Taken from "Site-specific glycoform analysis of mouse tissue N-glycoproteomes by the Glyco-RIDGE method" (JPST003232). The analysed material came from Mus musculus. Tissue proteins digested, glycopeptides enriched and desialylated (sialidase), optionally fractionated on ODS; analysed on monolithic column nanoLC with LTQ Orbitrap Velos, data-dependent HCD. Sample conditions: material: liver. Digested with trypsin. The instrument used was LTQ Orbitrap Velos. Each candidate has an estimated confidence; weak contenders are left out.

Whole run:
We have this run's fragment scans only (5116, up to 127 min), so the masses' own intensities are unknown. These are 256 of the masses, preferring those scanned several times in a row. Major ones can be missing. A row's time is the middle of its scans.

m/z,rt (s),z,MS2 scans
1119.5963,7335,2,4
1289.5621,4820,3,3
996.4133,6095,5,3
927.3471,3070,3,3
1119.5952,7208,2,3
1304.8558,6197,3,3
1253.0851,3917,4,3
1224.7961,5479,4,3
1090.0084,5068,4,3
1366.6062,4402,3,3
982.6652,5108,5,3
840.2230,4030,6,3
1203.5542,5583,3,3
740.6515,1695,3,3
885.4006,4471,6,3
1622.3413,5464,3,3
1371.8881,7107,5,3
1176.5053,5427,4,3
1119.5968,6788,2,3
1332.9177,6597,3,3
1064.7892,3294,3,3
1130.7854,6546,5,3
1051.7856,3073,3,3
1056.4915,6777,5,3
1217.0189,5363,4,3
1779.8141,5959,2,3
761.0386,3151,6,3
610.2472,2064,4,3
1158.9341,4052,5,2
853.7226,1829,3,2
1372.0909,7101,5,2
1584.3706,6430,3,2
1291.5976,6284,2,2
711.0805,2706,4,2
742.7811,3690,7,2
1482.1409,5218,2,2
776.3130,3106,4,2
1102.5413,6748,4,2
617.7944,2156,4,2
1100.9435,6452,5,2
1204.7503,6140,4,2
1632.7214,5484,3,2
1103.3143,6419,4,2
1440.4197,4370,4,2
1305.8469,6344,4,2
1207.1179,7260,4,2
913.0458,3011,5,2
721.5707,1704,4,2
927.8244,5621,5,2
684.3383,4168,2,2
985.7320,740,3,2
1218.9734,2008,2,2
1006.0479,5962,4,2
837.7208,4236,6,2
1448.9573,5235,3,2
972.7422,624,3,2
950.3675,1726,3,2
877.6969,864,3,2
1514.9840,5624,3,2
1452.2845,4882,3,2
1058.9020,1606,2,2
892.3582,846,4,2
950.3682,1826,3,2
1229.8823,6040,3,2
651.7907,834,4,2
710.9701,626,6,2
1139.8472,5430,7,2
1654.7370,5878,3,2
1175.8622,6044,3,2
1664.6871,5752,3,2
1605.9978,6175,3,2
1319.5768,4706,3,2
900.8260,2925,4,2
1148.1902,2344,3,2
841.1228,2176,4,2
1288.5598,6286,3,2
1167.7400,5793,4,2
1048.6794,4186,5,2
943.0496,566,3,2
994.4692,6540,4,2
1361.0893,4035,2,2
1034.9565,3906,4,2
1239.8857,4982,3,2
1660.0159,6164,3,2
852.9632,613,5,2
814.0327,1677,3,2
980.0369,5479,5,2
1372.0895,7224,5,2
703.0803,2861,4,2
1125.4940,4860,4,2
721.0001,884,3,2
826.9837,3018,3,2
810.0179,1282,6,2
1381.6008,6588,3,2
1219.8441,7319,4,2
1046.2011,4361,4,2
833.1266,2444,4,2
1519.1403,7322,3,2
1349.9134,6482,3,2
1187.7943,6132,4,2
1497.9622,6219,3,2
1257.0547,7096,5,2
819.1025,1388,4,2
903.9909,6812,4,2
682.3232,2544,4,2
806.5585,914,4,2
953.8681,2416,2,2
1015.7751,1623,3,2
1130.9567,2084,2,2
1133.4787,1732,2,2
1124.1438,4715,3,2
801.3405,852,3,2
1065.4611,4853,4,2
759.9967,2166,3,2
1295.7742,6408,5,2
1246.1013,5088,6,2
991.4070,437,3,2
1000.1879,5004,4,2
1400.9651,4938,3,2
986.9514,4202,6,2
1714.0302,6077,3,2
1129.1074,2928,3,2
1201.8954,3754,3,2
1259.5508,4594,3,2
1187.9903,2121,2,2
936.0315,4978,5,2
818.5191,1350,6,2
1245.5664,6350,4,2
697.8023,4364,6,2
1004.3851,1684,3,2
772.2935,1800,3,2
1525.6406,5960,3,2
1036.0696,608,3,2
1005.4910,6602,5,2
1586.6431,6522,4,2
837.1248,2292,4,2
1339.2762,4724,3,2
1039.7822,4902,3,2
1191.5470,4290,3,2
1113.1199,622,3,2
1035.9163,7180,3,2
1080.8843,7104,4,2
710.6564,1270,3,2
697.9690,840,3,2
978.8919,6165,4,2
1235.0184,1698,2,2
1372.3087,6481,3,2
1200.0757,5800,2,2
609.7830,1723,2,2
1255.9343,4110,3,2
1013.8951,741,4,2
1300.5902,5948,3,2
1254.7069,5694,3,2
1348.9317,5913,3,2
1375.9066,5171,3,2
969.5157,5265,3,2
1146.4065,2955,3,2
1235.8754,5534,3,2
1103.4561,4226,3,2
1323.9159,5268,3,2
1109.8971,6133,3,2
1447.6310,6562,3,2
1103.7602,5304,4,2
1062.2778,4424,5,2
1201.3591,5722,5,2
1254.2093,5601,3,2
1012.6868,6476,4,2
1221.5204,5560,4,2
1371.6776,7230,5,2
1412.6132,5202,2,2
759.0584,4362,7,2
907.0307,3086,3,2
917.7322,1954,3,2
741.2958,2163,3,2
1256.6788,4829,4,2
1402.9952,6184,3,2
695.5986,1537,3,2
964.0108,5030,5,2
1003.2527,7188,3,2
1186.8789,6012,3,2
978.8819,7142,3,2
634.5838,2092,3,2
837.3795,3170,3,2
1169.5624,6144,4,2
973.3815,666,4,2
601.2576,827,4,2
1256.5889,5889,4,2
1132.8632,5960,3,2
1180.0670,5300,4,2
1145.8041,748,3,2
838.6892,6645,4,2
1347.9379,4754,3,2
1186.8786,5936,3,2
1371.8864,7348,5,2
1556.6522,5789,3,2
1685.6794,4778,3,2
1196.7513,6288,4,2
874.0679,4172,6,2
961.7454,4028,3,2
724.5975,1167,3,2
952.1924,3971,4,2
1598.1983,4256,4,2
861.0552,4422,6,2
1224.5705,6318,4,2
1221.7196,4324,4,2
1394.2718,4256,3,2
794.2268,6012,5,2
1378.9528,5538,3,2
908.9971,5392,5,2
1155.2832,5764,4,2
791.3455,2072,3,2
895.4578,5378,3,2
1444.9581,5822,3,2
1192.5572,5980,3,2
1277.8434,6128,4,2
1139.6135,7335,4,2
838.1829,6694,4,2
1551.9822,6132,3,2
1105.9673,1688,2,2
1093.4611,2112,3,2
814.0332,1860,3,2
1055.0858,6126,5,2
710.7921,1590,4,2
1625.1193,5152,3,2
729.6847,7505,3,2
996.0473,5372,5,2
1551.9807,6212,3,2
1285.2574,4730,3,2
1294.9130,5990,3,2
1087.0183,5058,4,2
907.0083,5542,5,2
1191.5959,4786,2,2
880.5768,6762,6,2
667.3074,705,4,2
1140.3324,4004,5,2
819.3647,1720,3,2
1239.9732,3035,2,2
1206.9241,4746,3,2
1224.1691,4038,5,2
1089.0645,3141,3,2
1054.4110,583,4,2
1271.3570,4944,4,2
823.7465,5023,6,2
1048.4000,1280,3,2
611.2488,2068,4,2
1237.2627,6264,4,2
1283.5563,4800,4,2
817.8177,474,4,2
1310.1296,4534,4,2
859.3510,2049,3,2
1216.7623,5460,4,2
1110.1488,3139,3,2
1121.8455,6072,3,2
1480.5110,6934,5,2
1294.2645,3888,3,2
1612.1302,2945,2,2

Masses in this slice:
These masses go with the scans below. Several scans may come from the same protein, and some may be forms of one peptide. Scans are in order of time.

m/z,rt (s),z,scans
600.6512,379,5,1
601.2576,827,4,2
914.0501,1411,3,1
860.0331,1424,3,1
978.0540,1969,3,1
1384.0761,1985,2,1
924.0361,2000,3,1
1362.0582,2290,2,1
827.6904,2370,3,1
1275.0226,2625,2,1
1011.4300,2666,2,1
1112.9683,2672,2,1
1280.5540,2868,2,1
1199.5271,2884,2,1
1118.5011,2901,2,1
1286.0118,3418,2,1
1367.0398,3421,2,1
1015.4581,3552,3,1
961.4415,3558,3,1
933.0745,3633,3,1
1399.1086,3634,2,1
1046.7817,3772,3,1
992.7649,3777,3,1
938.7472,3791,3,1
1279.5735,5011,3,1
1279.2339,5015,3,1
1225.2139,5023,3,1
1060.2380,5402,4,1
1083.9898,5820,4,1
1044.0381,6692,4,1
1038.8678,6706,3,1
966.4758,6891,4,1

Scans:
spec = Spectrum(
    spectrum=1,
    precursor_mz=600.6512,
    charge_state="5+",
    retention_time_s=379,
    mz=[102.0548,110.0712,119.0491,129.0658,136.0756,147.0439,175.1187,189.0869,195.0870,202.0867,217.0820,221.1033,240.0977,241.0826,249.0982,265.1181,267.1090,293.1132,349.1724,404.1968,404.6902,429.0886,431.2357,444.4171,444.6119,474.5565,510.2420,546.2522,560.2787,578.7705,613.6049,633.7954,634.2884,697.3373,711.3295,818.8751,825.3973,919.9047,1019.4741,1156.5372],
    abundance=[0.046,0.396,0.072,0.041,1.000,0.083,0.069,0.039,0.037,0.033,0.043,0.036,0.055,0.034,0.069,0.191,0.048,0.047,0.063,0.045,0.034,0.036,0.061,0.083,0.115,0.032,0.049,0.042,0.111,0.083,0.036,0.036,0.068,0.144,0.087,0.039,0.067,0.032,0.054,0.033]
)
Match: YEQEHSEEESDSQHQHGHQHEQQR (fairly high, 90%)
From: Truncated profilaggrin/filaggrin flaky tail mutant form (Flg, C1KG51), a common contaminant
Labelled peaks:
* 175.1187 = y1 +R
* 431.2357 = y3 +QQ
* 560.2787 = y4 +E
* 697.3373 = y5 +H
* 349.1724 = y5^2
* 825.3973 = y6 +Q
* 1019.4741 = y8 +GH
* 510.2420 = y8^2
* 1156.5372 = y9 +H
* 578.7705 = y9^2
* 711.3295 = y11^2 +HQ
* 474.5565 = y11^3
* 818.8751 = y13^2 +SQ
* 546.2522 = y13^3
* 919.9047 = y15^2 +SD
* 613.6049 = y15^3
* 293.1132 = b2 +YE
* 404.1968 = y6-H2O^2
* 404.6902 = y6-NH3^2
* 633.7954 = y10-H2O^2
* 634.2884 = y10-NH3^2
* 265.1181 = a2
* 189.0869 = SE-CO internal
* 195.0870 = HG internal
* 217.0820 = SE internal
* 249.0982 = EH-H2O internal
* 267.1090 = EH internal
* 102.0548 = imm. E
* 110.0712 = imm. H
* 136.0756 = imm. Y

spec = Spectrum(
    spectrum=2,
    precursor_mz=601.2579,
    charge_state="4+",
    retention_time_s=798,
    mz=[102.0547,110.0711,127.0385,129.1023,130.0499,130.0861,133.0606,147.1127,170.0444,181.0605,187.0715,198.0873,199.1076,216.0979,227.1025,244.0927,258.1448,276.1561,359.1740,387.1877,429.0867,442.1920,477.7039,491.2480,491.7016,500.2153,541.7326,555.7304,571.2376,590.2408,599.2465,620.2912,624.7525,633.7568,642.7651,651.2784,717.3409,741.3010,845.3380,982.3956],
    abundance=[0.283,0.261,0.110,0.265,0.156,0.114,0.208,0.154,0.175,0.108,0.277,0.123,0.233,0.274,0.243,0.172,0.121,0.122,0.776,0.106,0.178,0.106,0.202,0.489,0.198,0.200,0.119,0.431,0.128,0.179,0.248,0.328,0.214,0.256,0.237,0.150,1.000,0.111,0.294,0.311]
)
Match: DQSDRQDHQSSQSGEPESQEK (high, 99%)
From: Pre-mRNA-splicing factor 38B (Prpf38b, Q80SY5)
Labelled peaks:
* 147.1127 = y1 +K
* 276.1561 = y2 +E
* 491.2480 = y4 +SQ
* 620.2912 = y5 +E
* 717.3409 = y6 +P
* 359.1740 = y6^2
* 244.0927 = b2 +DQ
* 845.3380 = b7
* 982.3956 = b8 +H
* 491.7016 = b8^2
* 555.7304 = b9^2 +Q
* 599.2465 = b10^2 +S
* 642.7651 = b11^2 +S
* 129.1023 = y1-H2O
* 130.0861 = y1-NH3
* 258.1448 = y2-H2O
* 387.1877 = y3-NH3
* 590.2408 = b10-H2O^2
* 633.7568 = b11-H2O^2
* 741.3010 = b13-H2O^2
* 216.0979 = a2
* 187.0715 = GE internal
* 199.1076 = EP-CO internal
* 227.1025 = EP internal
* 442.1920 = PESQ internal
* 571.2376 = PESQE internal
* 102.0547 = imm. E
* 110.0711 = imm. H

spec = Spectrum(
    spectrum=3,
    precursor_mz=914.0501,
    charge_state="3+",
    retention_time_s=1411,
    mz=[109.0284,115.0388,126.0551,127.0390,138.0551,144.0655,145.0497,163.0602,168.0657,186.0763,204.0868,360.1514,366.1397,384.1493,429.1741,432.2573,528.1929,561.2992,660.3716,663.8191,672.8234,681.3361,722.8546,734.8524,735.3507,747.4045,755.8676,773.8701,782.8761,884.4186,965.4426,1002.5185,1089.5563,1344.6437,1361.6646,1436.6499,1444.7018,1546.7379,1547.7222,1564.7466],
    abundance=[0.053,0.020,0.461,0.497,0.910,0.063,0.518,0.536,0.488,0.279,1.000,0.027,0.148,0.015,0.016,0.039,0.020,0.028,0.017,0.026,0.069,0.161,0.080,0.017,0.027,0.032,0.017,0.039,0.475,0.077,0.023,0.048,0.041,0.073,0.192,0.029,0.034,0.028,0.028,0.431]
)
Match: TGN[+1378.4757]SSPASVEREK (fairly high, 90%)
From: Transport and Golgi organization protein 1 homolog (Mia3, Q8BI84)
Labelled peaks:
* 432.2573 = y3 +REK
* 561.2992 = y4 +E
* 660.3716 = y5 +V
* 747.4045 = y6 +S
* 1002.5185 = y9 +SPA
* 1089.5563 = y10 +S
* 360.1514 = b4
* 429.1741 = b5-H2O
* 138.0551 = HexNAc fragment oxonium
* 144.0655 = HexNAc fragment oxonium
* 168.0657 = HexNAc-2H2O oxonium
* 186.0763 = HexNAc-H2O oxonium
* 204.0868 = HexNAc oxonium
* 366.1397 = HexHexNAc oxonium
* 528.1929 = Hex2HexNAc oxonium
* 681.3361 = Y0^2
* 782.8761 = Y1^2
* 884.4186 = Y2^2
* 965.4426 = Y3^2
* 1361.6646 = Y0
* 1564.7466 = Y1

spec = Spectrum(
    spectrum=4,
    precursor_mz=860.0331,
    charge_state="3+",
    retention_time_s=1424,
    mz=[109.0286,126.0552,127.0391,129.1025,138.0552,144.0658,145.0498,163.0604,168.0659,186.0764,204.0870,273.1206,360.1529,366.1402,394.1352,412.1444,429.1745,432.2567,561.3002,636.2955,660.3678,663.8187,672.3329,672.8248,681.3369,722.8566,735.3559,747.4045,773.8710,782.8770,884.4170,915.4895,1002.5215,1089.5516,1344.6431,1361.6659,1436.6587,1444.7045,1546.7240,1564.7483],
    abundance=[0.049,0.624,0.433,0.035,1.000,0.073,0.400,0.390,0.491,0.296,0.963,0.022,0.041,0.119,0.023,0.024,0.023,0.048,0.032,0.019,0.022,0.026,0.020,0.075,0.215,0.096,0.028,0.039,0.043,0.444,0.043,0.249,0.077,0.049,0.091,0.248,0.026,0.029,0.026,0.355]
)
Match: TGN[+1216.4229]SSPASVEREK (fairly high, 90%)
From: Transport and Golgi organization protein 1 homolog (Mia3, Q8BI84)
Labelled peaks:
* 432.2567 = y3 +REK
* 561.3002 = y4 +E
* 660.3678 = y5 +V
* 747.4045 = y6 +S
* 915.4895 = y8 +PA
* 1002.5215 = y9 +S
* 1089.5516 = y10 +S
* 273.1206 = b3 +TGN
* 360.1529 = b4 +S
* 129.1025 = y1-H2O
* 429.1745 = b5-H2O
* 138.0552 = HexNAc fragment oxonium
* 144.0658 = HexNAc fragment oxonium
* 168.0659 = HexNAc-2H2O oxonium
* 186.0764 = HexNAc-H2O oxonium
* 204.0870 = HexNAc oxonium
* 366.1402 = HexHexNAc oxonium
* 681.3369 = Y0^2
* 782.8770 = Y1^2
* 884.4170 = Y2^2
* 1361.6659 = Y0
* 1564.7483 = Y1

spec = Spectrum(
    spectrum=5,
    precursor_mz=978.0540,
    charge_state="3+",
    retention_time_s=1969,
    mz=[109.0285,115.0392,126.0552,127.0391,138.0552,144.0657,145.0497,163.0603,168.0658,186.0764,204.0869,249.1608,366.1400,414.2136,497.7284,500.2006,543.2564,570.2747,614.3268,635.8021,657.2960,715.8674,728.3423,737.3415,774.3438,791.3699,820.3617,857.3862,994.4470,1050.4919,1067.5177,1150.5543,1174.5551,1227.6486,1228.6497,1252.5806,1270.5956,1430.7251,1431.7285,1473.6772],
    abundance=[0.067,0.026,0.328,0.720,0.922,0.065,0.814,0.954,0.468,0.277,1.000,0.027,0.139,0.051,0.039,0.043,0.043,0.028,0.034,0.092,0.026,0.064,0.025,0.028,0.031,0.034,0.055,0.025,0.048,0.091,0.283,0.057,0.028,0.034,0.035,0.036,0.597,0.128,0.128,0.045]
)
Match: YIHEN[+1864.6342]YTK (fairly high, 90%)
From: Procollagen-lysine,2-oxoglutarate 5-dioxygenase 1 (Plod1, Q9R0E2)
Labelled peaks:
* 791.3699 = y6
* 414.2136 = b3 +YIH
* 543.2564 = b4 +E
* 657.2960 = b5 +N
* 820.3617 = b6 +Y
* 774.3438 = y6-NH3
* 249.1608 = a2
* 138.0552 = HexNAc fragment oxonium
* 144.0657 = HexNAc fragment oxonium
* 168.0658 = HexNAc-2H2O oxonium
* 186.0764 = HexNAc-H2O oxonium
* 204.0869 = HexNAc oxonium
* 366.1400 = HexHexNAc oxonium
* 635.8021 = Y1^2
* 737.3415 = Y2^2
* 1067.5177 = Y0
* 1270.5956 = Y1
* 1473.6772 = Y2

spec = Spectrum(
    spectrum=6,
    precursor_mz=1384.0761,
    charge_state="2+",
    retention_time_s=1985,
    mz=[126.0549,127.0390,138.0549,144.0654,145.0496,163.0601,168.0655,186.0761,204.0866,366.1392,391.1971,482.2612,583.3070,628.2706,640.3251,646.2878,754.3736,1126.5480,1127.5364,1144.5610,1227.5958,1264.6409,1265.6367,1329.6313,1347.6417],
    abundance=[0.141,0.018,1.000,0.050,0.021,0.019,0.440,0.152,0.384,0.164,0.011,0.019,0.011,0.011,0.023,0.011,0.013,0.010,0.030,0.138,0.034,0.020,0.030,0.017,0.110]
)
Match: YVQN[+1622.5816]GTYTAK (fairly high, 90%)
From: Desmoglein-2 (Dsg2, O55111)
Labelled peaks:
* 482.2612 = y4
* 583.3070 = y5 +T
* 640.3251 = y6 +G
* 754.3736 = y7 +N
* 391.1971 = b3 +YVQ
* 646.2878 = b6-NH3
* 138.0549 = HexNAc fragment oxonium
* 144.0654 = HexNAc fragment oxonium
* 168.0655 = HexNAc-2H2O oxonium
* 186.0761 = HexNAc-H2O oxonium
* 204.0866 = HexNAc oxonium
* 366.1392 = HexHexNAc oxonium
* 1144.5610 = Y0
* 1347.6417 = Y1

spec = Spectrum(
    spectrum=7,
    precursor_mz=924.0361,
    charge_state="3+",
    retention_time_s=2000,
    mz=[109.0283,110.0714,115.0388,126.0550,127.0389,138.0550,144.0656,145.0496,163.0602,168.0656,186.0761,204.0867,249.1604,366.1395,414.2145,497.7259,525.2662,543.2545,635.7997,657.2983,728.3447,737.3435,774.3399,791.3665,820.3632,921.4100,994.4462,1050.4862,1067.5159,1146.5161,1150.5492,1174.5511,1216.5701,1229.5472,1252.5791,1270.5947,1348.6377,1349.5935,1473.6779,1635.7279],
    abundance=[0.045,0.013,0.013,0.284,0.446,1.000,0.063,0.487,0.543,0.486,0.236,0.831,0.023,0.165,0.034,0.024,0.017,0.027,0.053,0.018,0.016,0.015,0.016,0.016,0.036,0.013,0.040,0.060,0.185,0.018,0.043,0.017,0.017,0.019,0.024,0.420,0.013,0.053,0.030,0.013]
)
Match: YIHEN[+1702.5813]YTK (fairly high, 90%)
From: Procollagen-lysine,2-oxoglutarate 5-dioxygenase 1 (Plod1, Q9R0E2)
Labelled peaks:
* 525.2662 = y4
* 791.3665 = y6 +HE
* 414.2145 = b3 +YIH
* 543.2545 = b4 +E
* 657.2983 = b5 +N
* 820.3632 = b6 +Y
* 921.4100 = b7 +T
* 774.3399 = y6-NH3
* 249.1604 = a2
* 138.0550 = HexNAc fragment oxonium
* 144.0656 = HexNAc fragment oxonium
* 168.0656 = HexNAc-2H2O oxonium
* 186.0761 = HexNAc-H2O oxonium
* 204.0867 = HexNAc oxonium
* 366.1395 = HexHexNAc oxonium
* 635.7997 = Y1^2
* 737.3435 = Y2^2
* 1067.5159 = Y0
* 1270.5947 = Y1
* 1473.6779 = Y2
* 1635.7279 = Y3
* 110.0714 = imm. H

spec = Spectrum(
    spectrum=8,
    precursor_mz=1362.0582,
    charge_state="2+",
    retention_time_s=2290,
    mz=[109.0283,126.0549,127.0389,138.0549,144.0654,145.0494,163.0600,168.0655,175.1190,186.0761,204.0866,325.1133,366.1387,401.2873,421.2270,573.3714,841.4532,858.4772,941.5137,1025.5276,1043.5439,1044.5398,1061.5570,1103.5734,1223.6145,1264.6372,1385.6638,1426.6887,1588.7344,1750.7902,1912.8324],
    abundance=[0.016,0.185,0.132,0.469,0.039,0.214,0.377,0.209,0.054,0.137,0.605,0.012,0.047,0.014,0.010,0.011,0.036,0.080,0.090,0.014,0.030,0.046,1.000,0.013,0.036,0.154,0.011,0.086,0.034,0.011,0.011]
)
Match: NGN[+1864.6342]ATLLR (fairly high, 90%)
From: H-2 class I histocompatibility antigen, D-B alpha chain (H2-D1, P01899) (or a close relative)
Labelled peaks:
* 175.1190 = y1 +R
* 401.2873 = y3 +LL
* 573.3714 = y5 +AT
* 138.0549 = HexNAc fragment oxonium
* 144.0654 = HexNAc fragment oxonium
* 168.0655 = HexNAc-2H2O oxonium
* 186.0761 = HexNAc-H2O oxonium
* 204.0866 = HexNAc oxonium
* 366.1387 = HexHexNAc oxonium
* 858.4772 = Y0
* 1061.5570 = Y1
* 1264.6372 = Y2
* 1426.6887 = Y3
* 1588.7344 = Y4
* 1750.7902 = Y5

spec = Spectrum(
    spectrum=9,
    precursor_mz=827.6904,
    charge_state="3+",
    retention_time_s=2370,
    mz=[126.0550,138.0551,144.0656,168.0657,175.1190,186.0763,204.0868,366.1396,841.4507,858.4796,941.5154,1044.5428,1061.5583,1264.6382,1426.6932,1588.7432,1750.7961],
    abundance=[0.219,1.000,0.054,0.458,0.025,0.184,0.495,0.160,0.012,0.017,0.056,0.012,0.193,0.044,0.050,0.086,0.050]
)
Match: not identified

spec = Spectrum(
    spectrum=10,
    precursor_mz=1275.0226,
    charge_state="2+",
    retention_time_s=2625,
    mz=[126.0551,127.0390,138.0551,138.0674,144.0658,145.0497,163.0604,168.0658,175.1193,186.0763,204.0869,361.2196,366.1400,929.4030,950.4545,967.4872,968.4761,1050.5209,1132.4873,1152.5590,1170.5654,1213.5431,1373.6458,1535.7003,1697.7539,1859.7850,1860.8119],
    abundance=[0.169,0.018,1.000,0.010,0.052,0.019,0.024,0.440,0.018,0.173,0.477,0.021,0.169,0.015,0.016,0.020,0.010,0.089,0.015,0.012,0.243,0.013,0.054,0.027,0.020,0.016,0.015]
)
Match: VN[+1581.5551]YTEVSR (fairly high, 90%)
From: Alpha-N-acetylgalactosaminidase (Naga, Q9QWR8)
Labelled peaks:
* 175.1193 = y1 +R
* 361.2196 = y3 +VS
* 138.0551 = HexNAc fragment oxonium
* 144.0658 = HexNAc fragment oxonium
* 168.0658 = HexNAc-2H2O oxonium
* 186.0763 = HexNAc-H2O oxonium
* 204.0869 = HexNAc oxonium
* 366.1400 = HexHexNAc oxonium
* 967.4872 = Y0
* 1170.5654 = Y1
* 1373.6458 = Y2
* 1535.7003 = Y3
* 1697.7539 = Y4
* 1859.7850 = Y5

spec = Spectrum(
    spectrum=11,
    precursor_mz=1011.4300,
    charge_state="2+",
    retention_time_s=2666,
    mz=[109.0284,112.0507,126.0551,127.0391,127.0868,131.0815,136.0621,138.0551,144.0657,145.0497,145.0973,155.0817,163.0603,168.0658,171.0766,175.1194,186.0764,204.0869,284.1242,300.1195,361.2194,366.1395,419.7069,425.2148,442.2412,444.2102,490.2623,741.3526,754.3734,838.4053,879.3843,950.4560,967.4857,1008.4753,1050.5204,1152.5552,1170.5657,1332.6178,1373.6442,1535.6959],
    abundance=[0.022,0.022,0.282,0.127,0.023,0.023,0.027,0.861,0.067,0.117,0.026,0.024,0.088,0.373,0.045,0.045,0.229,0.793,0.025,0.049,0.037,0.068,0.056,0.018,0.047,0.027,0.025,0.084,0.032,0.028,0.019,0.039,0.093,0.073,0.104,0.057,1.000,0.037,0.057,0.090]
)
Match: VN[+1054.3700]YTEVSR (fairly high, 90%)
From: Alpha-N-acetylgalactosaminidase (Naga, Q9QWR8)
Labelled peaks:
* 175.1194 = y1 +R
* 361.2194 = y3 +VS
* 490.2623 = y4 +E
* 754.3734 = y6 +YT
* 138.0551 = HexNAc fragment oxonium
* 144.0657 = HexNAc fragment oxonium
* 168.0658 = HexNAc-2H2O oxonium
* 186.0764 = HexNAc-H2O oxonium
* 204.0869 = HexNAc oxonium
* 366.1395 = HexHexNAc oxonium
* 967.4857 = Y0
* 1170.5657 = Y1
* 1373.6442 = Y2
* 1535.6959 = Y3

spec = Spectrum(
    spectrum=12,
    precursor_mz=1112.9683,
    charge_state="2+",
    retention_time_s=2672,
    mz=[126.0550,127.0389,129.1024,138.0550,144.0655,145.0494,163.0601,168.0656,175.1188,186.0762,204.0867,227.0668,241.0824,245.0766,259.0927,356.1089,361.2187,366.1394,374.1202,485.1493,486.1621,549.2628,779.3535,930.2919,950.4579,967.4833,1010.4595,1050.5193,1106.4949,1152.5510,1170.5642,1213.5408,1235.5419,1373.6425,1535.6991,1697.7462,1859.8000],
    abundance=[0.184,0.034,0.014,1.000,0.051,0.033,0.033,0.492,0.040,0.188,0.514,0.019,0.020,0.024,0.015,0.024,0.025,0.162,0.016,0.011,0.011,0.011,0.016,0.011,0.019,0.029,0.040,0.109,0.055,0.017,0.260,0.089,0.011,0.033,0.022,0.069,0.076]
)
Match: VN[+1257.4494]YTEVSR (fairly high, 90%)
From: Alpha-N-acetylgalactosaminidase (Naga, Q9QWR8)
Labelled peaks:
* 175.1188 = y1 +R
* 361.2187 = y3 +VS
* 138.0550 = HexNAc fragment oxonium
* 144.0655 = HexNAc fragment oxonium
* 168.0656 = HexNAc-2H2O oxonium
* 186.0762 = HexNAc-H2O oxonium
* 204.0867 = HexNAc oxonium
* 366.1394 = HexHexNAc oxonium
* 967.4833 = Y0
* 1170.5642 = Y1
* 1373.6425 = Y2
* 1535.6991 = Y3
* 1697.7462 = Y4
* 1859.8000 = Y5

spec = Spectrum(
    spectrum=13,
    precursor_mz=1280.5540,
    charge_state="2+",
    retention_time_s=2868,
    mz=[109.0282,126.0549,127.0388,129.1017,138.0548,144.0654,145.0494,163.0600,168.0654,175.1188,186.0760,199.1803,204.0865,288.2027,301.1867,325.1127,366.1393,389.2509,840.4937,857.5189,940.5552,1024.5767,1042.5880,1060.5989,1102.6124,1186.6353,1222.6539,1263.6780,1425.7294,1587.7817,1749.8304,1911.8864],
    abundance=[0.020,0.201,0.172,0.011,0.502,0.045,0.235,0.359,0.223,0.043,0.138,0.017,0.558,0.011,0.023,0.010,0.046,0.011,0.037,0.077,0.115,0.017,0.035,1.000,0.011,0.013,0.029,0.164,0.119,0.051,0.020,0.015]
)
Match: LLN[+1702.5813]QTLR (fairly high, 90%)
From: Prenylcysteine oxidase 1 (Pcyox1, Q9CQF9)
Labelled peaks:
* 175.1188 = y1 +R
* 288.2027 = y2 +L
* 389.2509 = y3 +T
* 199.1803 = a2
* 138.0548 = HexNAc fragment oxonium
* 144.0654 = HexNAc fragment oxonium
* 168.0654 = HexNAc-2H2O oxonium
* 186.0760 = HexNAc-H2O oxonium
* 204.0865 = HexNAc oxonium
* 366.1393 = HexHexNAc oxonium
* 857.5189 = Y0
* 1060.5989 = Y1
* 1263.6780 = Y2
* 1425.7294 = Y3
* 1587.7817 = Y4
* 1749.8304 = Y5

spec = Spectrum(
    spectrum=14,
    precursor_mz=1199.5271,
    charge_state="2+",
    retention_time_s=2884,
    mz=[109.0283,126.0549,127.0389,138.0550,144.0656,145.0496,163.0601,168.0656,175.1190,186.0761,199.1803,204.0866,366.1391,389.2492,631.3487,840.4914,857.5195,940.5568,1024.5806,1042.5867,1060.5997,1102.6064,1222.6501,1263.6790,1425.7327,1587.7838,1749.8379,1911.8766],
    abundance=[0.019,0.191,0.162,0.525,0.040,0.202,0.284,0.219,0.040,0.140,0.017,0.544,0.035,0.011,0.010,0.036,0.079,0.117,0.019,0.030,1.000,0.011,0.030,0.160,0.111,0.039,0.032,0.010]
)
Match: LLN[+1540.5285]QTLR (fairly high, 90%)
From: Prenylcysteine oxidase 1 (Pcyox1, Q9CQF9)
Labelled peaks:
* 175.1190 = y1 +R
* 389.2492 = y3 +TL
* 631.3487 = y5 +NQ
* 199.1803 = a2
* 138.0550 = HexNAc fragment oxonium
* 144.0656 = HexNAc fragment oxonium
* 168.0656 = HexNAc-2H2O oxonium
* 186.0761 = HexNAc-H2O oxonium
* 204.0866 = HexNAc oxonium
* 366.1391 = HexHexNAc oxonium
* 857.5195 = Y0
* 1060.5997 = Y1
* 1263.6790 = Y2
* 1425.7327 = Y3
* 1587.7838 = Y4
* 1749.8379 = Y5

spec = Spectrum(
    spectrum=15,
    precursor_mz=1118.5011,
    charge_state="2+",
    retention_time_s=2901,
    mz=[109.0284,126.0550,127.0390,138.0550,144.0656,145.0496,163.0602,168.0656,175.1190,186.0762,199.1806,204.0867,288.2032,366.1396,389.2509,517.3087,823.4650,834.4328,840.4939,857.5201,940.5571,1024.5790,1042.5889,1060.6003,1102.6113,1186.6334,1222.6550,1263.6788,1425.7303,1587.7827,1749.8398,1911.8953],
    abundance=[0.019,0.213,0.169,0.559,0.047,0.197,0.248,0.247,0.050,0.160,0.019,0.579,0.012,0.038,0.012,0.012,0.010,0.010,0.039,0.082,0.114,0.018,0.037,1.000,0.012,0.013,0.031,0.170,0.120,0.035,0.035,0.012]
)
Match: LLN[+1378.4757]QTLR (fairly high, 90%)
From: Prenylcysteine oxidase 1 (Pcyox1, Q9CQF9)
Labelled peaks:
* 175.1190 = y1 +R
* 288.2032 = y2 +L
* 389.2509 = y3 +T
* 517.3087 = y4 +Q
* 199.1806 = a2
* 138.0550 = HexNAc fragment oxonium
* 144.0656 = HexNAc fragment oxonium
* 168.0656 = HexNAc-2H2O oxonium
* 186.0762 = HexNAc-H2O oxonium
* 204.0867 = HexNAc oxonium
* 366.1396 = HexHexNAc oxonium
* 857.5201 = Y0
* 1060.6003 = Y1
* 1263.6788 = Y2
* 1425.7303 = Y3
* 1587.7827 = Y4
* 1749.8398 = Y5

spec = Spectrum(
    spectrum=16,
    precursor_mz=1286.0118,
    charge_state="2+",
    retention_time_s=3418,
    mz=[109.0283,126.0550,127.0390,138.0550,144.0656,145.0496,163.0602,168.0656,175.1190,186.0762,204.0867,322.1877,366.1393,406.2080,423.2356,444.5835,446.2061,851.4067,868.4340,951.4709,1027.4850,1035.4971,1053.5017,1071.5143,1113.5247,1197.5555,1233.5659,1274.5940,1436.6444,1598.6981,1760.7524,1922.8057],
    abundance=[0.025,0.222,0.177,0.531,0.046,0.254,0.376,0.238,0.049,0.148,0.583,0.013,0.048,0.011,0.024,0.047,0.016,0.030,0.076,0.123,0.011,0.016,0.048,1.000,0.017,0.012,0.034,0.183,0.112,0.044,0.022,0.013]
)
Match: MSN[+1702.5813]ITFR (fairly high, 90%)
From: Prenylcysteine oxidase 1 (Pcyox1, Q9CQF9)
Labelled peaks:
* 175.1190 = y1 +R
* 322.1877 = y2 +F
* 423.2356 = y3 +T
* 446.2061 = b4
* 406.2080 = y3-NH3
* 138.0550 = HexNAc fragment oxonium
* 144.0656 = HexNAc fragment oxonium
* 168.0656 = HexNAc-2H2O oxonium
* 186.0762 = HexNAc-H2O oxonium
* 204.0867 = HexNAc oxonium
* 366.1393 = HexHexNAc oxonium
* 868.4340 = Y0
* 1071.5143 = Y1
* 1274.5940 = Y2
* 1436.6444 = Y3
* 1598.6981 = Y4
* 1760.7524 = Y5

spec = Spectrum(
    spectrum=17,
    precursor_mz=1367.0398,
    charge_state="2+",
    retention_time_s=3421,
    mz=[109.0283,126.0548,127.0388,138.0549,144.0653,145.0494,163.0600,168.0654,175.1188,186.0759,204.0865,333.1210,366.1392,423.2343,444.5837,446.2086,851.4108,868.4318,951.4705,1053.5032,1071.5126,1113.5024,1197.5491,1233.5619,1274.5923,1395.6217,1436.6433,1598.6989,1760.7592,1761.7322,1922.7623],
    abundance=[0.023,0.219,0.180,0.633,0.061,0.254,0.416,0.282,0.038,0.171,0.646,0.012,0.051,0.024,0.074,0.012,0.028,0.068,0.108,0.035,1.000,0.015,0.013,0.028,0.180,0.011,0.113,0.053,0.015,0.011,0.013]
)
Match: MSN[+1864.6342]ITFR (fairly high, 90%)
From: Prenylcysteine oxidase 1 (Pcyox1, Q9CQF9)
Labelled peaks:
* 175.1188 = y1 +R
* 423.2343 = y3 +TF
* 333.1210 = b3 +MSN
* 446.2086 = b4 +I
* 138.0549 = HexNAc fragment oxonium
* 144.0653 = HexNAc fragment oxonium
* 168.0654 = HexNAc-2H2O oxonium
* 186.0759 = HexNAc-H2O oxonium
* 204.0865 = HexNAc oxonium
* 366.1392 = HexHexNAc oxonium
* 868.4318 = Y0
* 1071.5126 = Y1
* 1274.5923 = Y2
* 1436.6433 = Y3
* 1598.6989 = Y4
* 1760.7592 = Y5

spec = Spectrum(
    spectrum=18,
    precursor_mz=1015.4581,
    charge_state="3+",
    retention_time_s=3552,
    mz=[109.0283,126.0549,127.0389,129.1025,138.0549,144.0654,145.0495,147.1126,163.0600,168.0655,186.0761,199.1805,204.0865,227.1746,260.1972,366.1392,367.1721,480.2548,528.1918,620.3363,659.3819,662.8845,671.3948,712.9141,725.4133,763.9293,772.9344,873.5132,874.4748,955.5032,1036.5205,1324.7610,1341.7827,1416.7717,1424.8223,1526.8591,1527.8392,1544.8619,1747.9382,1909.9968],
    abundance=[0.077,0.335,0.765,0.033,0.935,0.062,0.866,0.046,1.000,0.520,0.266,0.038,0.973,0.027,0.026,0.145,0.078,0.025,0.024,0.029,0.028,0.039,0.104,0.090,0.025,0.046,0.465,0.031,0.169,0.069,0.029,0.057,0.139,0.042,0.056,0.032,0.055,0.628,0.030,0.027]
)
Match: LLN[+1702.5813]QTLRENLK (fairly high, 90%)
From: Prenylcysteine oxidase 1 (Pcyox1, Q9CQF9)
Labelled peaks:
* 147.1126 = y1 +K
* 260.1972 = y2 +L
* 659.3819 = y5 +REN
* 873.5132 = y7 +TL
* 227.1746 = b2 +LL
* 129.1025 = y1-H2O
* 199.1805 = a2
* 138.0549 = HexNAc fragment oxonium
* 144.0654 = HexNAc fragment oxonium
* 168.0655 = HexNAc-2H2O oxonium
* 186.0761 = HexNAc-H2O oxonium
* 204.0865 = HexNAc oxonium
* 366.1392 = HexHexNAc oxonium
* 528.1918 = Hex2HexNAc oxonium
* 671.3948 = Y0^2
* 772.9344 = Y1^2
* 874.4748 = Y2^2
* 955.5032 = Y3^2
* 1036.5205 = Y4^2
* 1341.7827 = Y0
* 1544.8619 = Y1
* 1747.9382 = Y2
* 1909.9968 = Y3

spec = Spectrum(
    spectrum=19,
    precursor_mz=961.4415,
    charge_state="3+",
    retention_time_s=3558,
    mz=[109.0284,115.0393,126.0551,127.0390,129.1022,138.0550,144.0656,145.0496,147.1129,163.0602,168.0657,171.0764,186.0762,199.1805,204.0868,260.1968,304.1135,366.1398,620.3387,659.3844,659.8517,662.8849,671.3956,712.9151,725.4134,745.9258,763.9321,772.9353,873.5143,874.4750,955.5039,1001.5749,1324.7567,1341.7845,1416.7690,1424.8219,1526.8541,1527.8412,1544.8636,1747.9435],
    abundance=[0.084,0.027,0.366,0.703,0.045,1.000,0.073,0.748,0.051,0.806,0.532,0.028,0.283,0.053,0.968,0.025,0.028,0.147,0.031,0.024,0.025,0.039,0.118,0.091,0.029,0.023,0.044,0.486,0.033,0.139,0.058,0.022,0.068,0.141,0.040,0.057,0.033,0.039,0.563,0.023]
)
Match: LLN[+1540.5285]QTLRENLK (fairly high, 90%)
From: Prenylcysteine oxidase 1 (Pcyox1, Q9CQF9)
Labelled peaks:
* 147.1129 = y1 +K
* 260.1968 = y2 +L
* 659.3844 = y5 +REN
* 873.5143 = y7 +TL
* 1001.5749 = y8 +Q
* 129.1022 = y1-H2O
* 199.1805 = a2
* 138.0550 = HexNAc fragment oxonium
* 144.0656 = HexNAc fragment oxonium
* 168.0657 = HexNAc-2H2O oxonium
* 186.0762 = HexNAc-H2O oxonium
* 204.0868 = HexNAc oxonium
* 366.1398 = HexHexNAc oxonium
* 671.3956 = Y0^2
* 772.9353 = Y1^2
* 874.4750 = Y2^2
* 955.5039 = Y3^2
* 1341.7845 = Y0
* 1544.8636 = Y1
* 1747.9435 = Y2

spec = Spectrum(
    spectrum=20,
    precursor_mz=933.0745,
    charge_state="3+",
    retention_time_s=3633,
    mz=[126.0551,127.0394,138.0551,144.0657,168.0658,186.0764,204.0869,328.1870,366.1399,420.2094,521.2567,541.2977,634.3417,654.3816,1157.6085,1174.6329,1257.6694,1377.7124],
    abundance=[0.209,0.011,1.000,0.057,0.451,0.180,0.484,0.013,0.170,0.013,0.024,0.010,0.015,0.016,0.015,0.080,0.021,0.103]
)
Match: IVDVN[+1622.5816]LTSEGK (fairly high, 90%)
From: Transmembrane 9 superfamily member 3 (Tm9sf3, Q9ET30)
Labelled peaks:
* 420.2094 = y4
* 521.2567 = y5 +T
* 634.3417 = y6 +L
* 328.1870 = b3 +IVD
* 541.2977 = b5 +VN
* 654.3816 = b6 +L
* 138.0551 = HexNAc fragment oxonium
* 144.0657 = HexNAc fragment oxonium
* 168.0658 = HexNAc-2H2O oxonium
* 186.0764 = HexNAc-H2O oxonium
* 204.0869 = HexNAc oxonium
* 366.1399 = HexHexNAc oxonium
* 1174.6329 = Y0
* 1377.7124 = Y1

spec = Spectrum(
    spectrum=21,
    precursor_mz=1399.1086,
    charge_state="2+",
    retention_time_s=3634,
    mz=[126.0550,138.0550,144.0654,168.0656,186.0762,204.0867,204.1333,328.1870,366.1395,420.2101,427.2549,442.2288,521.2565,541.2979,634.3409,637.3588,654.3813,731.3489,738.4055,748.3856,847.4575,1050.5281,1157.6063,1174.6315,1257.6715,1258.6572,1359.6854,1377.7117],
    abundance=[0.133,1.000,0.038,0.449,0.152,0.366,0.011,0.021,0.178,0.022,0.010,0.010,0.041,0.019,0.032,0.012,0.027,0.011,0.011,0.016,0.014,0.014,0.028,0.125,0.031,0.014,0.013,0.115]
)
Match: IVDVN[+1622.5816]LTSEGK (fairly high, 90%)
From: Transmembrane 9 superfamily member 3 (Tm9sf3, Q9ET30)
Labelled peaks:
* 204.1333 = y2 +GK
* 420.2101 = y4 +SE
* 521.2565 = y5 +T
* 634.3409 = y6 +L
* 748.3856 = y7 +N
* 847.4575 = y8 +V
* 328.1870 = b3 +IVD
* 427.2549 = b4 +V
* 541.2979 = b5 +N
* 654.3813 = b6 +L
* 637.3588 = b6-NH3
* 738.4055 = b7-NH3
* 138.0550 = HexNAc fragment oxonium
* 144.0654 = HexNAc fragment oxonium
* 168.0656 = HexNAc-2H2O oxonium
* 186.0762 = HexNAc-H2O oxonium
* 204.0867 = HexNAc oxonium
* 366.1395 = HexHexNAc oxonium
* 1174.6315 = Y0
* 1377.7117 = Y1
* 442.2288 = DVNL internal

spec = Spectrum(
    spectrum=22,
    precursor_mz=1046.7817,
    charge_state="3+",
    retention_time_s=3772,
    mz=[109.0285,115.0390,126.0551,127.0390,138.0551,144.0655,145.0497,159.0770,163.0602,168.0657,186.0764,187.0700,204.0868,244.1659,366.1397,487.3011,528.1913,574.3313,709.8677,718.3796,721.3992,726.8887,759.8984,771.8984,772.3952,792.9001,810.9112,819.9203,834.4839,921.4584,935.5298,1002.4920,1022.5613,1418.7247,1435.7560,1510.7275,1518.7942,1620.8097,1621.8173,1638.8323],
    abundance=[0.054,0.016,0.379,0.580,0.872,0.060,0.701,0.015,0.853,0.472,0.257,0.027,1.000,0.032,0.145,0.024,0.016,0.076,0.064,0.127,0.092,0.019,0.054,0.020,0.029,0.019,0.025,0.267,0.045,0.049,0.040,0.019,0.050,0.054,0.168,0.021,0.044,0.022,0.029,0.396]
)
Match: GELN[+1702.5813]STLFSSRPK (fairly high, 90%)
From: Prenylcysteine oxidase 1 (Pcyox1, Q9CQF9)
Labelled peaks:
* 244.1659 = y2 +PK
* 487.3011 = y4 +SR
* 574.3313 = y5 +S
* 721.3992 = y6 +F
* 834.4839 = y7 +L
* 935.5298 = y8 +T
* 1022.5613 = y9 +S
* 187.0700 = b2 +GE
* 159.0770 = a2
* 138.0551 = HexNAc fragment oxonium
* 144.0655 = HexNAc fragment oxonium
* 168.0657 = HexNAc-2H2O oxonium
* 186.0764 = HexNAc-H2O oxonium
* 204.0868 = HexNAc oxonium
* 366.1397 = HexHexNAc oxonium
* 528.1913 = Hex2HexNAc oxonium
* 718.3796 = Y0^2
* 819.9203 = Y1^2
* 921.4584 = Y2^2
* 1002.4920 = Y3^2
* 1435.7560 = Y0
* 1638.8323 = Y1

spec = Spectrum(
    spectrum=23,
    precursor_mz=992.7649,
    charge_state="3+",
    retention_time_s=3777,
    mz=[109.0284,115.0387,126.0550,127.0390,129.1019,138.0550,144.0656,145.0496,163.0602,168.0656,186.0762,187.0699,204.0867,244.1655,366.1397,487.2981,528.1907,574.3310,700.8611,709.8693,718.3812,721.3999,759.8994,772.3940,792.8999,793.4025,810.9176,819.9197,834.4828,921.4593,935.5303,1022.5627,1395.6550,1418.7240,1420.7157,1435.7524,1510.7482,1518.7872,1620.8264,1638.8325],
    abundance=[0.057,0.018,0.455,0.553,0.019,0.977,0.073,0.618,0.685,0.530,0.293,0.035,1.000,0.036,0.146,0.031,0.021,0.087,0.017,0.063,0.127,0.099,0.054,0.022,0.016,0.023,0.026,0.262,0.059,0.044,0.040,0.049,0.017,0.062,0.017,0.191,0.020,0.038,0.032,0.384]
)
Match: GELN[+1540.5285]STLFSSRPK (fairly high, 90%)
From: Prenylcysteine oxidase 1 (Pcyox1, Q9CQF9)
Labelled peaks:
* 244.1655 = y2 +PK
* 487.2981 = y4 +SR
* 574.3310 = y5 +S
* 721.3999 = y6 +F
* 834.4828 = y7 +L
* 935.5303 = y8 +T
* 1022.5627 = y9 +S
* 187.0699 = b2 +GE
* 129.1019 = y1-H2O
* 138.0550 = HexNAc fragment oxonium
* 144.0656 = HexNAc fragment oxonium
* 168.0656 = HexNAc-2H2O oxonium
* 186.0762 = HexNAc-H2O oxonium
* 204.0867 = HexNAc oxonium
* 366.1397 = HexHexNAc oxonium
* 528.1907 = Hex2HexNAc oxonium
* 718.3812 = Y0^2
* 819.9197 = Y1^2
* 921.4593 = Y2^2
* 1435.7524 = Y0
* 1638.8325 = Y1

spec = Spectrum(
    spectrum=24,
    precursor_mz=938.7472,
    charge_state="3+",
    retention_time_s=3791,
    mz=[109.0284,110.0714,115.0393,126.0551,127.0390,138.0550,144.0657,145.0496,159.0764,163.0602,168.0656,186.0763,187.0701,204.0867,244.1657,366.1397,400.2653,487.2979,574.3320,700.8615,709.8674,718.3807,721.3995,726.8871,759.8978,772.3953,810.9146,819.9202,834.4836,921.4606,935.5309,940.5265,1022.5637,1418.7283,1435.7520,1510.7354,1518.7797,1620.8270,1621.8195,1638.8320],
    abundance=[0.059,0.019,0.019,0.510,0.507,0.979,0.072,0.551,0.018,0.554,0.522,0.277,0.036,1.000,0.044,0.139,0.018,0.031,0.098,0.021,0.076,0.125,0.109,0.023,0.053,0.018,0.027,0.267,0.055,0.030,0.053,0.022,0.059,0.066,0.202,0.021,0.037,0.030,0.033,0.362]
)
Match: GELN[+1378.4757]STLFSSRPK (fairly high, 90%)
From: Prenylcysteine oxidase 1 (Pcyox1, Q9CQF9)
Labelled peaks:
* 244.1657 = y2 +PK
* 400.2653 = y3 +R
* 487.2979 = y4 +S
* 574.3320 = y5 +S
* 721.3995 = y6 +F
* 834.4836 = y7 +L
* 935.5309 = y8 +T
* 1022.5637 = y9 +S
* 187.0701 = b2 +GE
* 159.0764 = a2
* 138.0550 = HexNAc fragment oxonium
* 144.0657 = HexNAc fragment oxonium
* 168.0656 = HexNAc-2H2O oxonium
* 186.0763 = HexNAc-H2O oxonium
* 204.0867 = HexNAc oxonium
* 366.1397 = HexHexNAc oxonium
* 718.3807 = Y0^2
* 819.9202 = Y1^2
* 921.4606 = Y2^2
* 1435.7520 = Y0
* 1638.8320 = Y1

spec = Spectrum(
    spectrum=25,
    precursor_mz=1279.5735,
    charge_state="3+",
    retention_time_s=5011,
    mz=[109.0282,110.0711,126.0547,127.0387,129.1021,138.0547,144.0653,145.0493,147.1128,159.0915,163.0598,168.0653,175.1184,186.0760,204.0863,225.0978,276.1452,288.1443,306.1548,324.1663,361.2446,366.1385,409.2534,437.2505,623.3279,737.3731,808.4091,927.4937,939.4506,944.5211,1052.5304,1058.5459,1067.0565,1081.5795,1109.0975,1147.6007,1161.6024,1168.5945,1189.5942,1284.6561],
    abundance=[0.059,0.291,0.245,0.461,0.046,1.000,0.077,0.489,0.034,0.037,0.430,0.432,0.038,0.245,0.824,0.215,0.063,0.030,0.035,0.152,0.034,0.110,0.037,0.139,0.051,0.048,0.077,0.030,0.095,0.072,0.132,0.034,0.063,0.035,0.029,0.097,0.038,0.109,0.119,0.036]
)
Match: HSVLWNAMIHPLQN[+1702.5813]MTLK selected as M+1 (fairly high, 90%)
From: Sialate O-acetylesterase (Siae, P70665)
Labelled peaks:
* 147.1128 = y1 +K
* 361.2446 = y3 +TL
* 944.5211 = y8
* 1081.5795 = y9 +H
* 225.0978 = b2 +HS
* 324.1663 = b3 +V
* 437.2505 = b4 +L
* 623.3279 = b5 +W
* 737.3731 = b6 +N
* 808.4091 = b7 +A
* 939.4506 = b8 +M
* 1052.5304 = b9 +I
* 1189.5942 = b10 +H
* 129.1021 = y1-H2O
* 927.4937 = y8-NH3
* 306.1548 = b3-H2O
* 409.2534 = a4
* 1161.6024 = a10
* 138.0547 = HexNAc fragment oxonium
* 144.0653 = HexNAc fragment oxonium
* 168.0653 = HexNAc-2H2O oxonium
* 186.0760 = HexNAc-H2O oxonium
* 204.0863 = HexNAc oxonium
* 366.1385 = HexHexNAc oxonium
* 1067.0565 = Y0^2
* 1168.5945 = Y1^2
* 110.0711 = imm. H
* 159.0915 = imm. W

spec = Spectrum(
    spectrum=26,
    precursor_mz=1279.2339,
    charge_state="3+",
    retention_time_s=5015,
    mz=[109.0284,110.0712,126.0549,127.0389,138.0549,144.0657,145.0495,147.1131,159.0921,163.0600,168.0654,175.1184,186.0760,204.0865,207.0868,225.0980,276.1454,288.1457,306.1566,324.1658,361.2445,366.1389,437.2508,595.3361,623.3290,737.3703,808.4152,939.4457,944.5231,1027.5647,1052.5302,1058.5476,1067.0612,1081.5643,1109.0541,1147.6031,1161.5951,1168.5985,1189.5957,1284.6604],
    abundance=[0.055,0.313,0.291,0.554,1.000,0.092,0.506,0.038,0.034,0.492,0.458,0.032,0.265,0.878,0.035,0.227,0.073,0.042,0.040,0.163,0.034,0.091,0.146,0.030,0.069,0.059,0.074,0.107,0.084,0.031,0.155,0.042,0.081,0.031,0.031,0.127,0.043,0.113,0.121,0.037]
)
Match: HSVLWNAMIHPLQN[+1702.5813]MTLK (fairly high, 90%)
From: Sialate O-acetylesterase (Siae, P70665)
Labelled peaks:
* 147.1131 = y1 +K
* 361.2445 = y3 +TL
* 944.5231 = y8
* 1081.5643 = y9 +H
* 225.0980 = b2 +HS
* 324.1658 = b3 +V
* 437.2508 = b4 +L
* 623.3290 = b5 +W
* 737.3703 = b6 +N
* 808.4152 = b7 +A
* 939.4457 = b8 +M
* 1052.5302 = b9 +I
* 1189.5957 = b10 +H
* 207.0868 = b2-H2O
* 306.1566 = b3-H2O
* 595.3361 = a5
* 1161.5951 = a10
* 138.0549 = HexNAc fragment oxonium
* 144.0657 = HexNAc fragment oxonium
* 168.0654 = HexNAc-2H2O oxonium
* 186.0760 = HexNAc-H2O oxonium
* 204.0865 = HexNAc oxonium
* 366.1389 = HexHexNAc oxonium
* 1067.0612 = Y0^2
* 1168.5985 = Y1^2
* 110.0712 = imm. H
* 159.0921 = imm. W

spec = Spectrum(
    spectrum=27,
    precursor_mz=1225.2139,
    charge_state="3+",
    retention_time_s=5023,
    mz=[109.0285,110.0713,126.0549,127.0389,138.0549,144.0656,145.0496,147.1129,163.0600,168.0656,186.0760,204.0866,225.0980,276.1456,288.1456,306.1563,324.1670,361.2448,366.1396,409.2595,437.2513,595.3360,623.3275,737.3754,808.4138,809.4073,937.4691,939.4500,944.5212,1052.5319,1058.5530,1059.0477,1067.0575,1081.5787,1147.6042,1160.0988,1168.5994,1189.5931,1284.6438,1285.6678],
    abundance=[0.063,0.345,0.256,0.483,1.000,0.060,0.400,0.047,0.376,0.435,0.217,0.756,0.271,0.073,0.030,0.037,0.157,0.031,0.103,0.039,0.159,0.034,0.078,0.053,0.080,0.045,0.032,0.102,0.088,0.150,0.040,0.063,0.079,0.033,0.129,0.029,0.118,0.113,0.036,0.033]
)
Match: HSVLWNAMIHPLQN[+1540.5285]MTLK (fairly high, 90%)
From: Sialate O-acetylesterase (Siae, P70665)
Labelled peaks:
* 147.1129 = y1 +K
* 361.2448 = y3 +TL
* 944.5212 = y8
* 1081.5787 = y9 +H
* 225.0980 = b2 +HS
* 324.1670 = b3 +V
* 437.2513 = b4 +L
* 623.3275 = b5 +W
* 737.3754 = b6 +N
* 808.4138 = b7 +A
* 939.4500 = b8 +M
* 1052.5319 = b9 +I
* 1189.5931 = b10 +H
* 937.4691 = b16^2
* 306.1563 = b3-H2O
* 595.3360 = a5
* 138.0549 = HexNAc fragment oxonium
* 144.0656 = HexNAc fragment oxonium
* 168.0656 = HexNAc-2H2O oxonium
* 186.0760 = HexNAc-H2O oxonium
* 204.0866 = HexNAc oxonium
* 366.1396 = HexHexNAc oxonium
* 1067.0575 = Y0^2
* 1168.5994 = Y1^2
* 110.0713 = imm. H

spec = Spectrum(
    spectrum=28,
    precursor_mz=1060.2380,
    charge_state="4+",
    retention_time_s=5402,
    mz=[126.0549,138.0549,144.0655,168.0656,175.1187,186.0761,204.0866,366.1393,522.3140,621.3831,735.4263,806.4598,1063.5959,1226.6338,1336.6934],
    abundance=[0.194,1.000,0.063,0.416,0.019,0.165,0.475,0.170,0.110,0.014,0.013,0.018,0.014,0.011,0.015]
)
Match: no confident match

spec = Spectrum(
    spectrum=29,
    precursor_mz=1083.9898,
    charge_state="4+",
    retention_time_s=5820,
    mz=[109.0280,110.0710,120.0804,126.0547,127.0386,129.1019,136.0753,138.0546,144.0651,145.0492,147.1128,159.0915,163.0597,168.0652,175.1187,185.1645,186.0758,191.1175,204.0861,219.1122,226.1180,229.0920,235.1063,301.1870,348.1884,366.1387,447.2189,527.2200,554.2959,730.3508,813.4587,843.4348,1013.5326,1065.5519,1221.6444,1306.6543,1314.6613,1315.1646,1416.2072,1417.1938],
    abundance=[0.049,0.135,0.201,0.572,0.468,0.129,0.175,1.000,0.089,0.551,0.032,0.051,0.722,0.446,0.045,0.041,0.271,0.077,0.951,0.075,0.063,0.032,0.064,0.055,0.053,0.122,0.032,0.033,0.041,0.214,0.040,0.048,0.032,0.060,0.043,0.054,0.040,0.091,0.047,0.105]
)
Match: NN[+1702.5813]GTLYAYIFLHHAGILPWQDGK selected as M+2 (fairly high, 90%)
From: Lipid scramblase CLPTM1L (Clptm1l, Q8BXA5)
Labelled peaks:
* 147.1128 = y1 +K
* 447.2189 = y4 +QDG
* 730.3508 = y6 +PW
* 843.4348 = y7 +L
* 1013.5326 = y9 +GI
* 1221.6444 = y11 +HA
* 229.0920 = b2 +NN
* 129.1019 = y1-H2O
* 138.0546 = HexNAc fragment oxonium
* 144.0651 = HexNAc fragment oxonium
* 168.0652 = HexNAc-2H2O oxonium
* 186.0758 = HexNAc-H2O oxonium
* 204.0861 = HexNAc oxonium
* 366.1387 = HexHexNAc oxonium
* 1314.6613 = Y0^2
* 1416.2072 = Y1^2
* 235.1063 = YA internal
* 348.1884 = LYA internal
* 527.2200 = PWQD internal
* 110.0710 = imm. H
* 120.0804 = imm. F
* 136.0753 = imm. Y
* 159.0915 = imm. W
* 1315.1646 = Y0^2 M+1

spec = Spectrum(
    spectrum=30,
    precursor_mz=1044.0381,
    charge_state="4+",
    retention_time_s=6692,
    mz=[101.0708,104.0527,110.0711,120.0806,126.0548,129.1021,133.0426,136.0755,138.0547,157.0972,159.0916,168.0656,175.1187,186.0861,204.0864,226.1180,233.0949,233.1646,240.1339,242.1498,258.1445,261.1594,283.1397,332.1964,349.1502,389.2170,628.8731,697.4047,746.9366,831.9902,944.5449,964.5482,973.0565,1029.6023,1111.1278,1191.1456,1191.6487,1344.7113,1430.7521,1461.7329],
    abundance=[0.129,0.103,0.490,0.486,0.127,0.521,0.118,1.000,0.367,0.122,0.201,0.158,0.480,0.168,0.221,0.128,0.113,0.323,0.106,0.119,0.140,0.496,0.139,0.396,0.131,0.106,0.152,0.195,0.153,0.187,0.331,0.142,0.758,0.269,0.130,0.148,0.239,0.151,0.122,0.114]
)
Match: LFALGVTMYGQMTAGSYC[+57.0215]YIGPQGIVHGTVLTVLNAGRR selected as M+1 (fairly high, 90%)
From: Urocanate hydratase (Uroc1, Q8VC12)
Labelled peaks:
* 175.1187 = y1 +R
* 628.8731 = y12^2
* 697.4047 = y13^2 +H
* 746.9366 = y14^2 +V
* 831.9902 = y16^2 +GI
* 944.5449 = y18^2 +PQ
* 973.0565 = y19^2 +G
* 1029.6023 = y20^2 +I
* 1111.1278 = y21^2 +Y
* 1191.1456 = y22^2 +C[+57.0215]
* 1344.7113 = y25^2 +GSY
* 1430.7521 = y27^2 +TA
* 261.1594 = b2 +LF
* 332.1964 = b3 +A
* 964.5482 = y19-NH3^2
* 233.1646 = a2
* 129.1021 = GV-CO internal
* 157.0972 = GV internal
* 186.0861 = GQ internal
* 226.1180 = PQ internal
* 233.0949 = TM internal
* 240.1339 = GVT-H2O internal
* 242.1498 = ALG internal
* 258.1445 = GVT internal
* 283.1397 = GPQ internal
* 349.1502 = YGQ internal
* 389.2170 = FALG internal
* 101.0708 = imm. Q
* 104.0527 = imm. M
* 110.0711 = imm. H
* 120.0806 = imm. F
* 133.0426 = imm. C(cam)
* 136.0755 = imm. Y
* 1191.6487 = y22^2 M+1

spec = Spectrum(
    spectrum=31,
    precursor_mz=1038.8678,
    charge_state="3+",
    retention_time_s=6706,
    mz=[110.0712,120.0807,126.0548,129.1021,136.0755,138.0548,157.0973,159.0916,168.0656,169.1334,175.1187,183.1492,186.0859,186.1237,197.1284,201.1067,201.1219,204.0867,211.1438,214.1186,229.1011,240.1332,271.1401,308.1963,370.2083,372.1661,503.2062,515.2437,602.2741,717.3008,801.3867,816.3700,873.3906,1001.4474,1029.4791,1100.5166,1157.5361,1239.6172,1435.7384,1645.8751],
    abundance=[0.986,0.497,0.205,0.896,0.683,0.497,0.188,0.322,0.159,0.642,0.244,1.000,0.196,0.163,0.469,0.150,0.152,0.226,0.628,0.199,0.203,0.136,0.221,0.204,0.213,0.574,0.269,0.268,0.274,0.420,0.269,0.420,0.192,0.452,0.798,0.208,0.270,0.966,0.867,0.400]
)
Match: YAHMVDVGQVGVNVPIPVPLPMFSFTGSR (high, 99%)
From: Methylmalonate-semialdehyde/malonate-semialdehyde dehydrogenase [acylating], mitochondrial (Aldh6a1, Q9EQ20)
Labelled peaks:
* 175.1187 = y1 +R
* 801.3867 = y7
* 1029.4791 = y9 +PM
* 515.2437 = y9^2
* 1239.6172 = y11 +PL
* 1435.7384 = y13 +PV
* 1645.8751 = y15 +PI
* 372.1661 = b3 +YAH
* 503.2062 = b4 +M
* 602.2741 = b5 +V
* 717.3008 = b6 +D
* 816.3700 = b7 +V
* 873.3906 = b8 +G
* 1001.4474 = b9 +Q
* 1100.5166 = b10 +V
* 1157.5361 = b11 +G
* 129.1021 = VG-CO internal
* 157.0973 = VG internal
* 169.1334 = VP-CO internal
* 183.1492 = PI-CO internal
* 186.0859 = GQ internal
* 186.1237 = VN-CO internal
* 197.1284 = VP internal
* 201.1067 = PM-CO internal
* 211.1438 = PI internal
* 214.1186 = VN internal
* 229.1011 = PM internal
* 271.1401 = GVN internal
* 308.1963 = PIP internal
* 370.2083 = VGVN internal
* 110.0712 = imm. H
* 120.0807 = imm. F
* 136.0755 = imm. Y

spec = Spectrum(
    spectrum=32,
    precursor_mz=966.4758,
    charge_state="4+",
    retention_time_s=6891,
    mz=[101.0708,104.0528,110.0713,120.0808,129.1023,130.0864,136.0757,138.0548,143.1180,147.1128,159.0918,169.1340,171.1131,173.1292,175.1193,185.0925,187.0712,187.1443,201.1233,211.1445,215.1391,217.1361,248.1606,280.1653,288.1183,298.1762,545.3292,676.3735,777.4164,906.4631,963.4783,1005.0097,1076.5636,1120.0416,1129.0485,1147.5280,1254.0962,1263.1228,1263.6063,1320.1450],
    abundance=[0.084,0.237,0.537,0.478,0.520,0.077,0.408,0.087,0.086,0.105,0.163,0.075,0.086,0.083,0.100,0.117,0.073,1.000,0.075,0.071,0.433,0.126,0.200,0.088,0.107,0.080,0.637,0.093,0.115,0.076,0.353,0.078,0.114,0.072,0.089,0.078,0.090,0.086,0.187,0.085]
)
Match: TLADAEGDVFRGLQVVEHAC[+57.0215]SVTSLMLGETMPSITK (fairly high, 90%)
From: Methylmalonate-semialdehyde/malonate-semialdehyde dehydrogenase [acylating], mitochondrial (Aldh6a1, Q9EQ20)
Labelled peaks:
* 147.1128 = y1 +K
* 248.1606 = y2 +T
* 545.3292 = y5 +PSI
* 676.3735 = y6 +M
* 777.4164 = y7 +T
* 906.4631 = y8 +E
* 963.4783 = y9 +G
* 1076.5636 = y10 +L
* 215.1391 = b2 +TL
* 1005.0097 = b19^2
* 129.1023 = y1-H2O
* 130.0864 = y1-NH3
* 1263.6063 = b24-NH3^2
* 1320.1450 = b25-NH3^2
* 187.1443 = a2
* 143.1180 = GL-CO internal
* 171.1131 = GL internal
* 173.1292 = VT-CO internal
* 185.0925 = PS internal
* 187.0712 = AD internal
* 201.1233 = VT internal
* 280.1653 = PSI-H2O internal
* 288.1183 = GET internal
* 298.1762 = PSI internal
* 101.0708 = imm. Q
* 104.0528 = imm. M
* 110.0713 = imm. H
* 120.0808 = imm. F

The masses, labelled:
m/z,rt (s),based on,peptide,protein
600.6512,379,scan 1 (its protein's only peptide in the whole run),YEQEHSEEESDSQHQHGHQHEQQR,"Flg, a contaminant (rests on one peptide)"
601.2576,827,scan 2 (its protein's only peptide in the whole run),DQSDRQDHQSSQSGEPESQEK,Prpf38b (rests on one peptide)
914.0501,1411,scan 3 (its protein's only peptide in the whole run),TGN[+1378.4757]SSPASVEREK,Mia3 (rests on one peptide)
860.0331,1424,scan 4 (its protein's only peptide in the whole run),TGN[+1216.4229]SSPASVEREK,Mia3 (rests on one peptide)
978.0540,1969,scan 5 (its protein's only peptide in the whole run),YIHEN[+1864.6342]YTK,Plod1 (rests on one peptide)
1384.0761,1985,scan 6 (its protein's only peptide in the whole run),YVQN[+1622.5816]GTYTAK,Dsg2 (rests on one peptide)
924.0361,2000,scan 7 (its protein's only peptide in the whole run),YIHEN[+1702.5813]YTK,Plod1 (rests on one peptide)
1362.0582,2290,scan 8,NGN[+1864.6342]ATLLR,H2-D1 (or a close relative)
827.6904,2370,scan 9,no label,-
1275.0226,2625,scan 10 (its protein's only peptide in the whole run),VN[+1581.5551]YTEVSR,Naga (rests on one peptide)
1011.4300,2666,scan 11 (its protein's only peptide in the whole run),VN[+1054.3700]YTEVSR,Naga (rests on one peptide)
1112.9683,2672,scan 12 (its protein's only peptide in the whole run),VN[+1257.4494]YTEVSR,Naga (rests on one peptide)
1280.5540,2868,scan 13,LLN[+1702.5813]QTLR,Pcyox1
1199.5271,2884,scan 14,LLN[+1540.5285]QTLR,Pcyox1
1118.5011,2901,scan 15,LLN[+1378.4757]QTLR,Pcyox1
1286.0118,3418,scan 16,MSN[+1702.5813]ITFR,Pcyox1
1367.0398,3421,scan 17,MSN[+1864.6342]ITFR,Pcyox1
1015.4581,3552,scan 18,LLN[+1702.5813]QTLRENLK,Pcyox1
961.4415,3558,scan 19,LLN[+1540.5285]QTLRENLK,Pcyox1
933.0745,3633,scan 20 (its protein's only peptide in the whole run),IVDVN[+1622.5816]LTSEGK,Tm9sf3 (rests on one peptide)
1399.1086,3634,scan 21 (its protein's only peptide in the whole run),IVDVN[+1622.5816]LTSEGK,Tm9sf3 (rests on one peptide)
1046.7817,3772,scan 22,GELN[+1702.5813]STLFSSRPK,Pcyox1
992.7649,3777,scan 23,GELN[+1540.5285]STLFSSRPK,Pcyox1
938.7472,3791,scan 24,GELN[+1378.4757]STLFSSRPK,Pcyox1
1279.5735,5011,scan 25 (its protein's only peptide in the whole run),HSVLWNAMIHPLQN[+1702.5813]MTLK selected as M+1,Siae (rests on one peptide)
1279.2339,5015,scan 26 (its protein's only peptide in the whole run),HSVLWNAMIHPLQN[+1702.5813]MTLK,Siae (rests on one peptide)
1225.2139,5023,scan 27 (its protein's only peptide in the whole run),HSVLWNAMIHPLQN[+1540.5285]MTLK,Siae (rests on one peptide)
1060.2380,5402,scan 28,no label,-
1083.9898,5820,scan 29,NN[+1702.5813]GTLYAYIFLHHAGILPWQDGK selected as M+2,Clptm1l
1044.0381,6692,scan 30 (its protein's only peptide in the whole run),LFALGVTMYGQMTAGSYC[+57.0215]YIGPQGIVHGTVLTVLNAGRR selected as M+1,Uroc1 (rests on one peptide)
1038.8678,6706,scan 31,YAHMVDVGQVGVNVPIPVPLPMFSFTGSR,Aldh6a1
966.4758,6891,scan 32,TLADAEGDVFRGLQVVEHAC[+57.0215]SVTSLMLGETMPSITK,Aldh6a1

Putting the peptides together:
- Scans 13, 14, 15, 16, 17, 18, 19, 22, 23 and 24: 4 peptides of Prenylcysteine oxidase 1 (Pcyox1, Q9CQF9). These scans cover residues 194-204, 321-327 and 350-362 of its 505 residues.
- Scans 31 and 32: 2 peptides of Methylmalonate-semialdehyde/malonate-semialdehyde dehydrogenase [acylating], mitochondrial (Aldh6a1, Q9EQ20). These scans cover residues 130-165 and 460-488 of its 535 residues.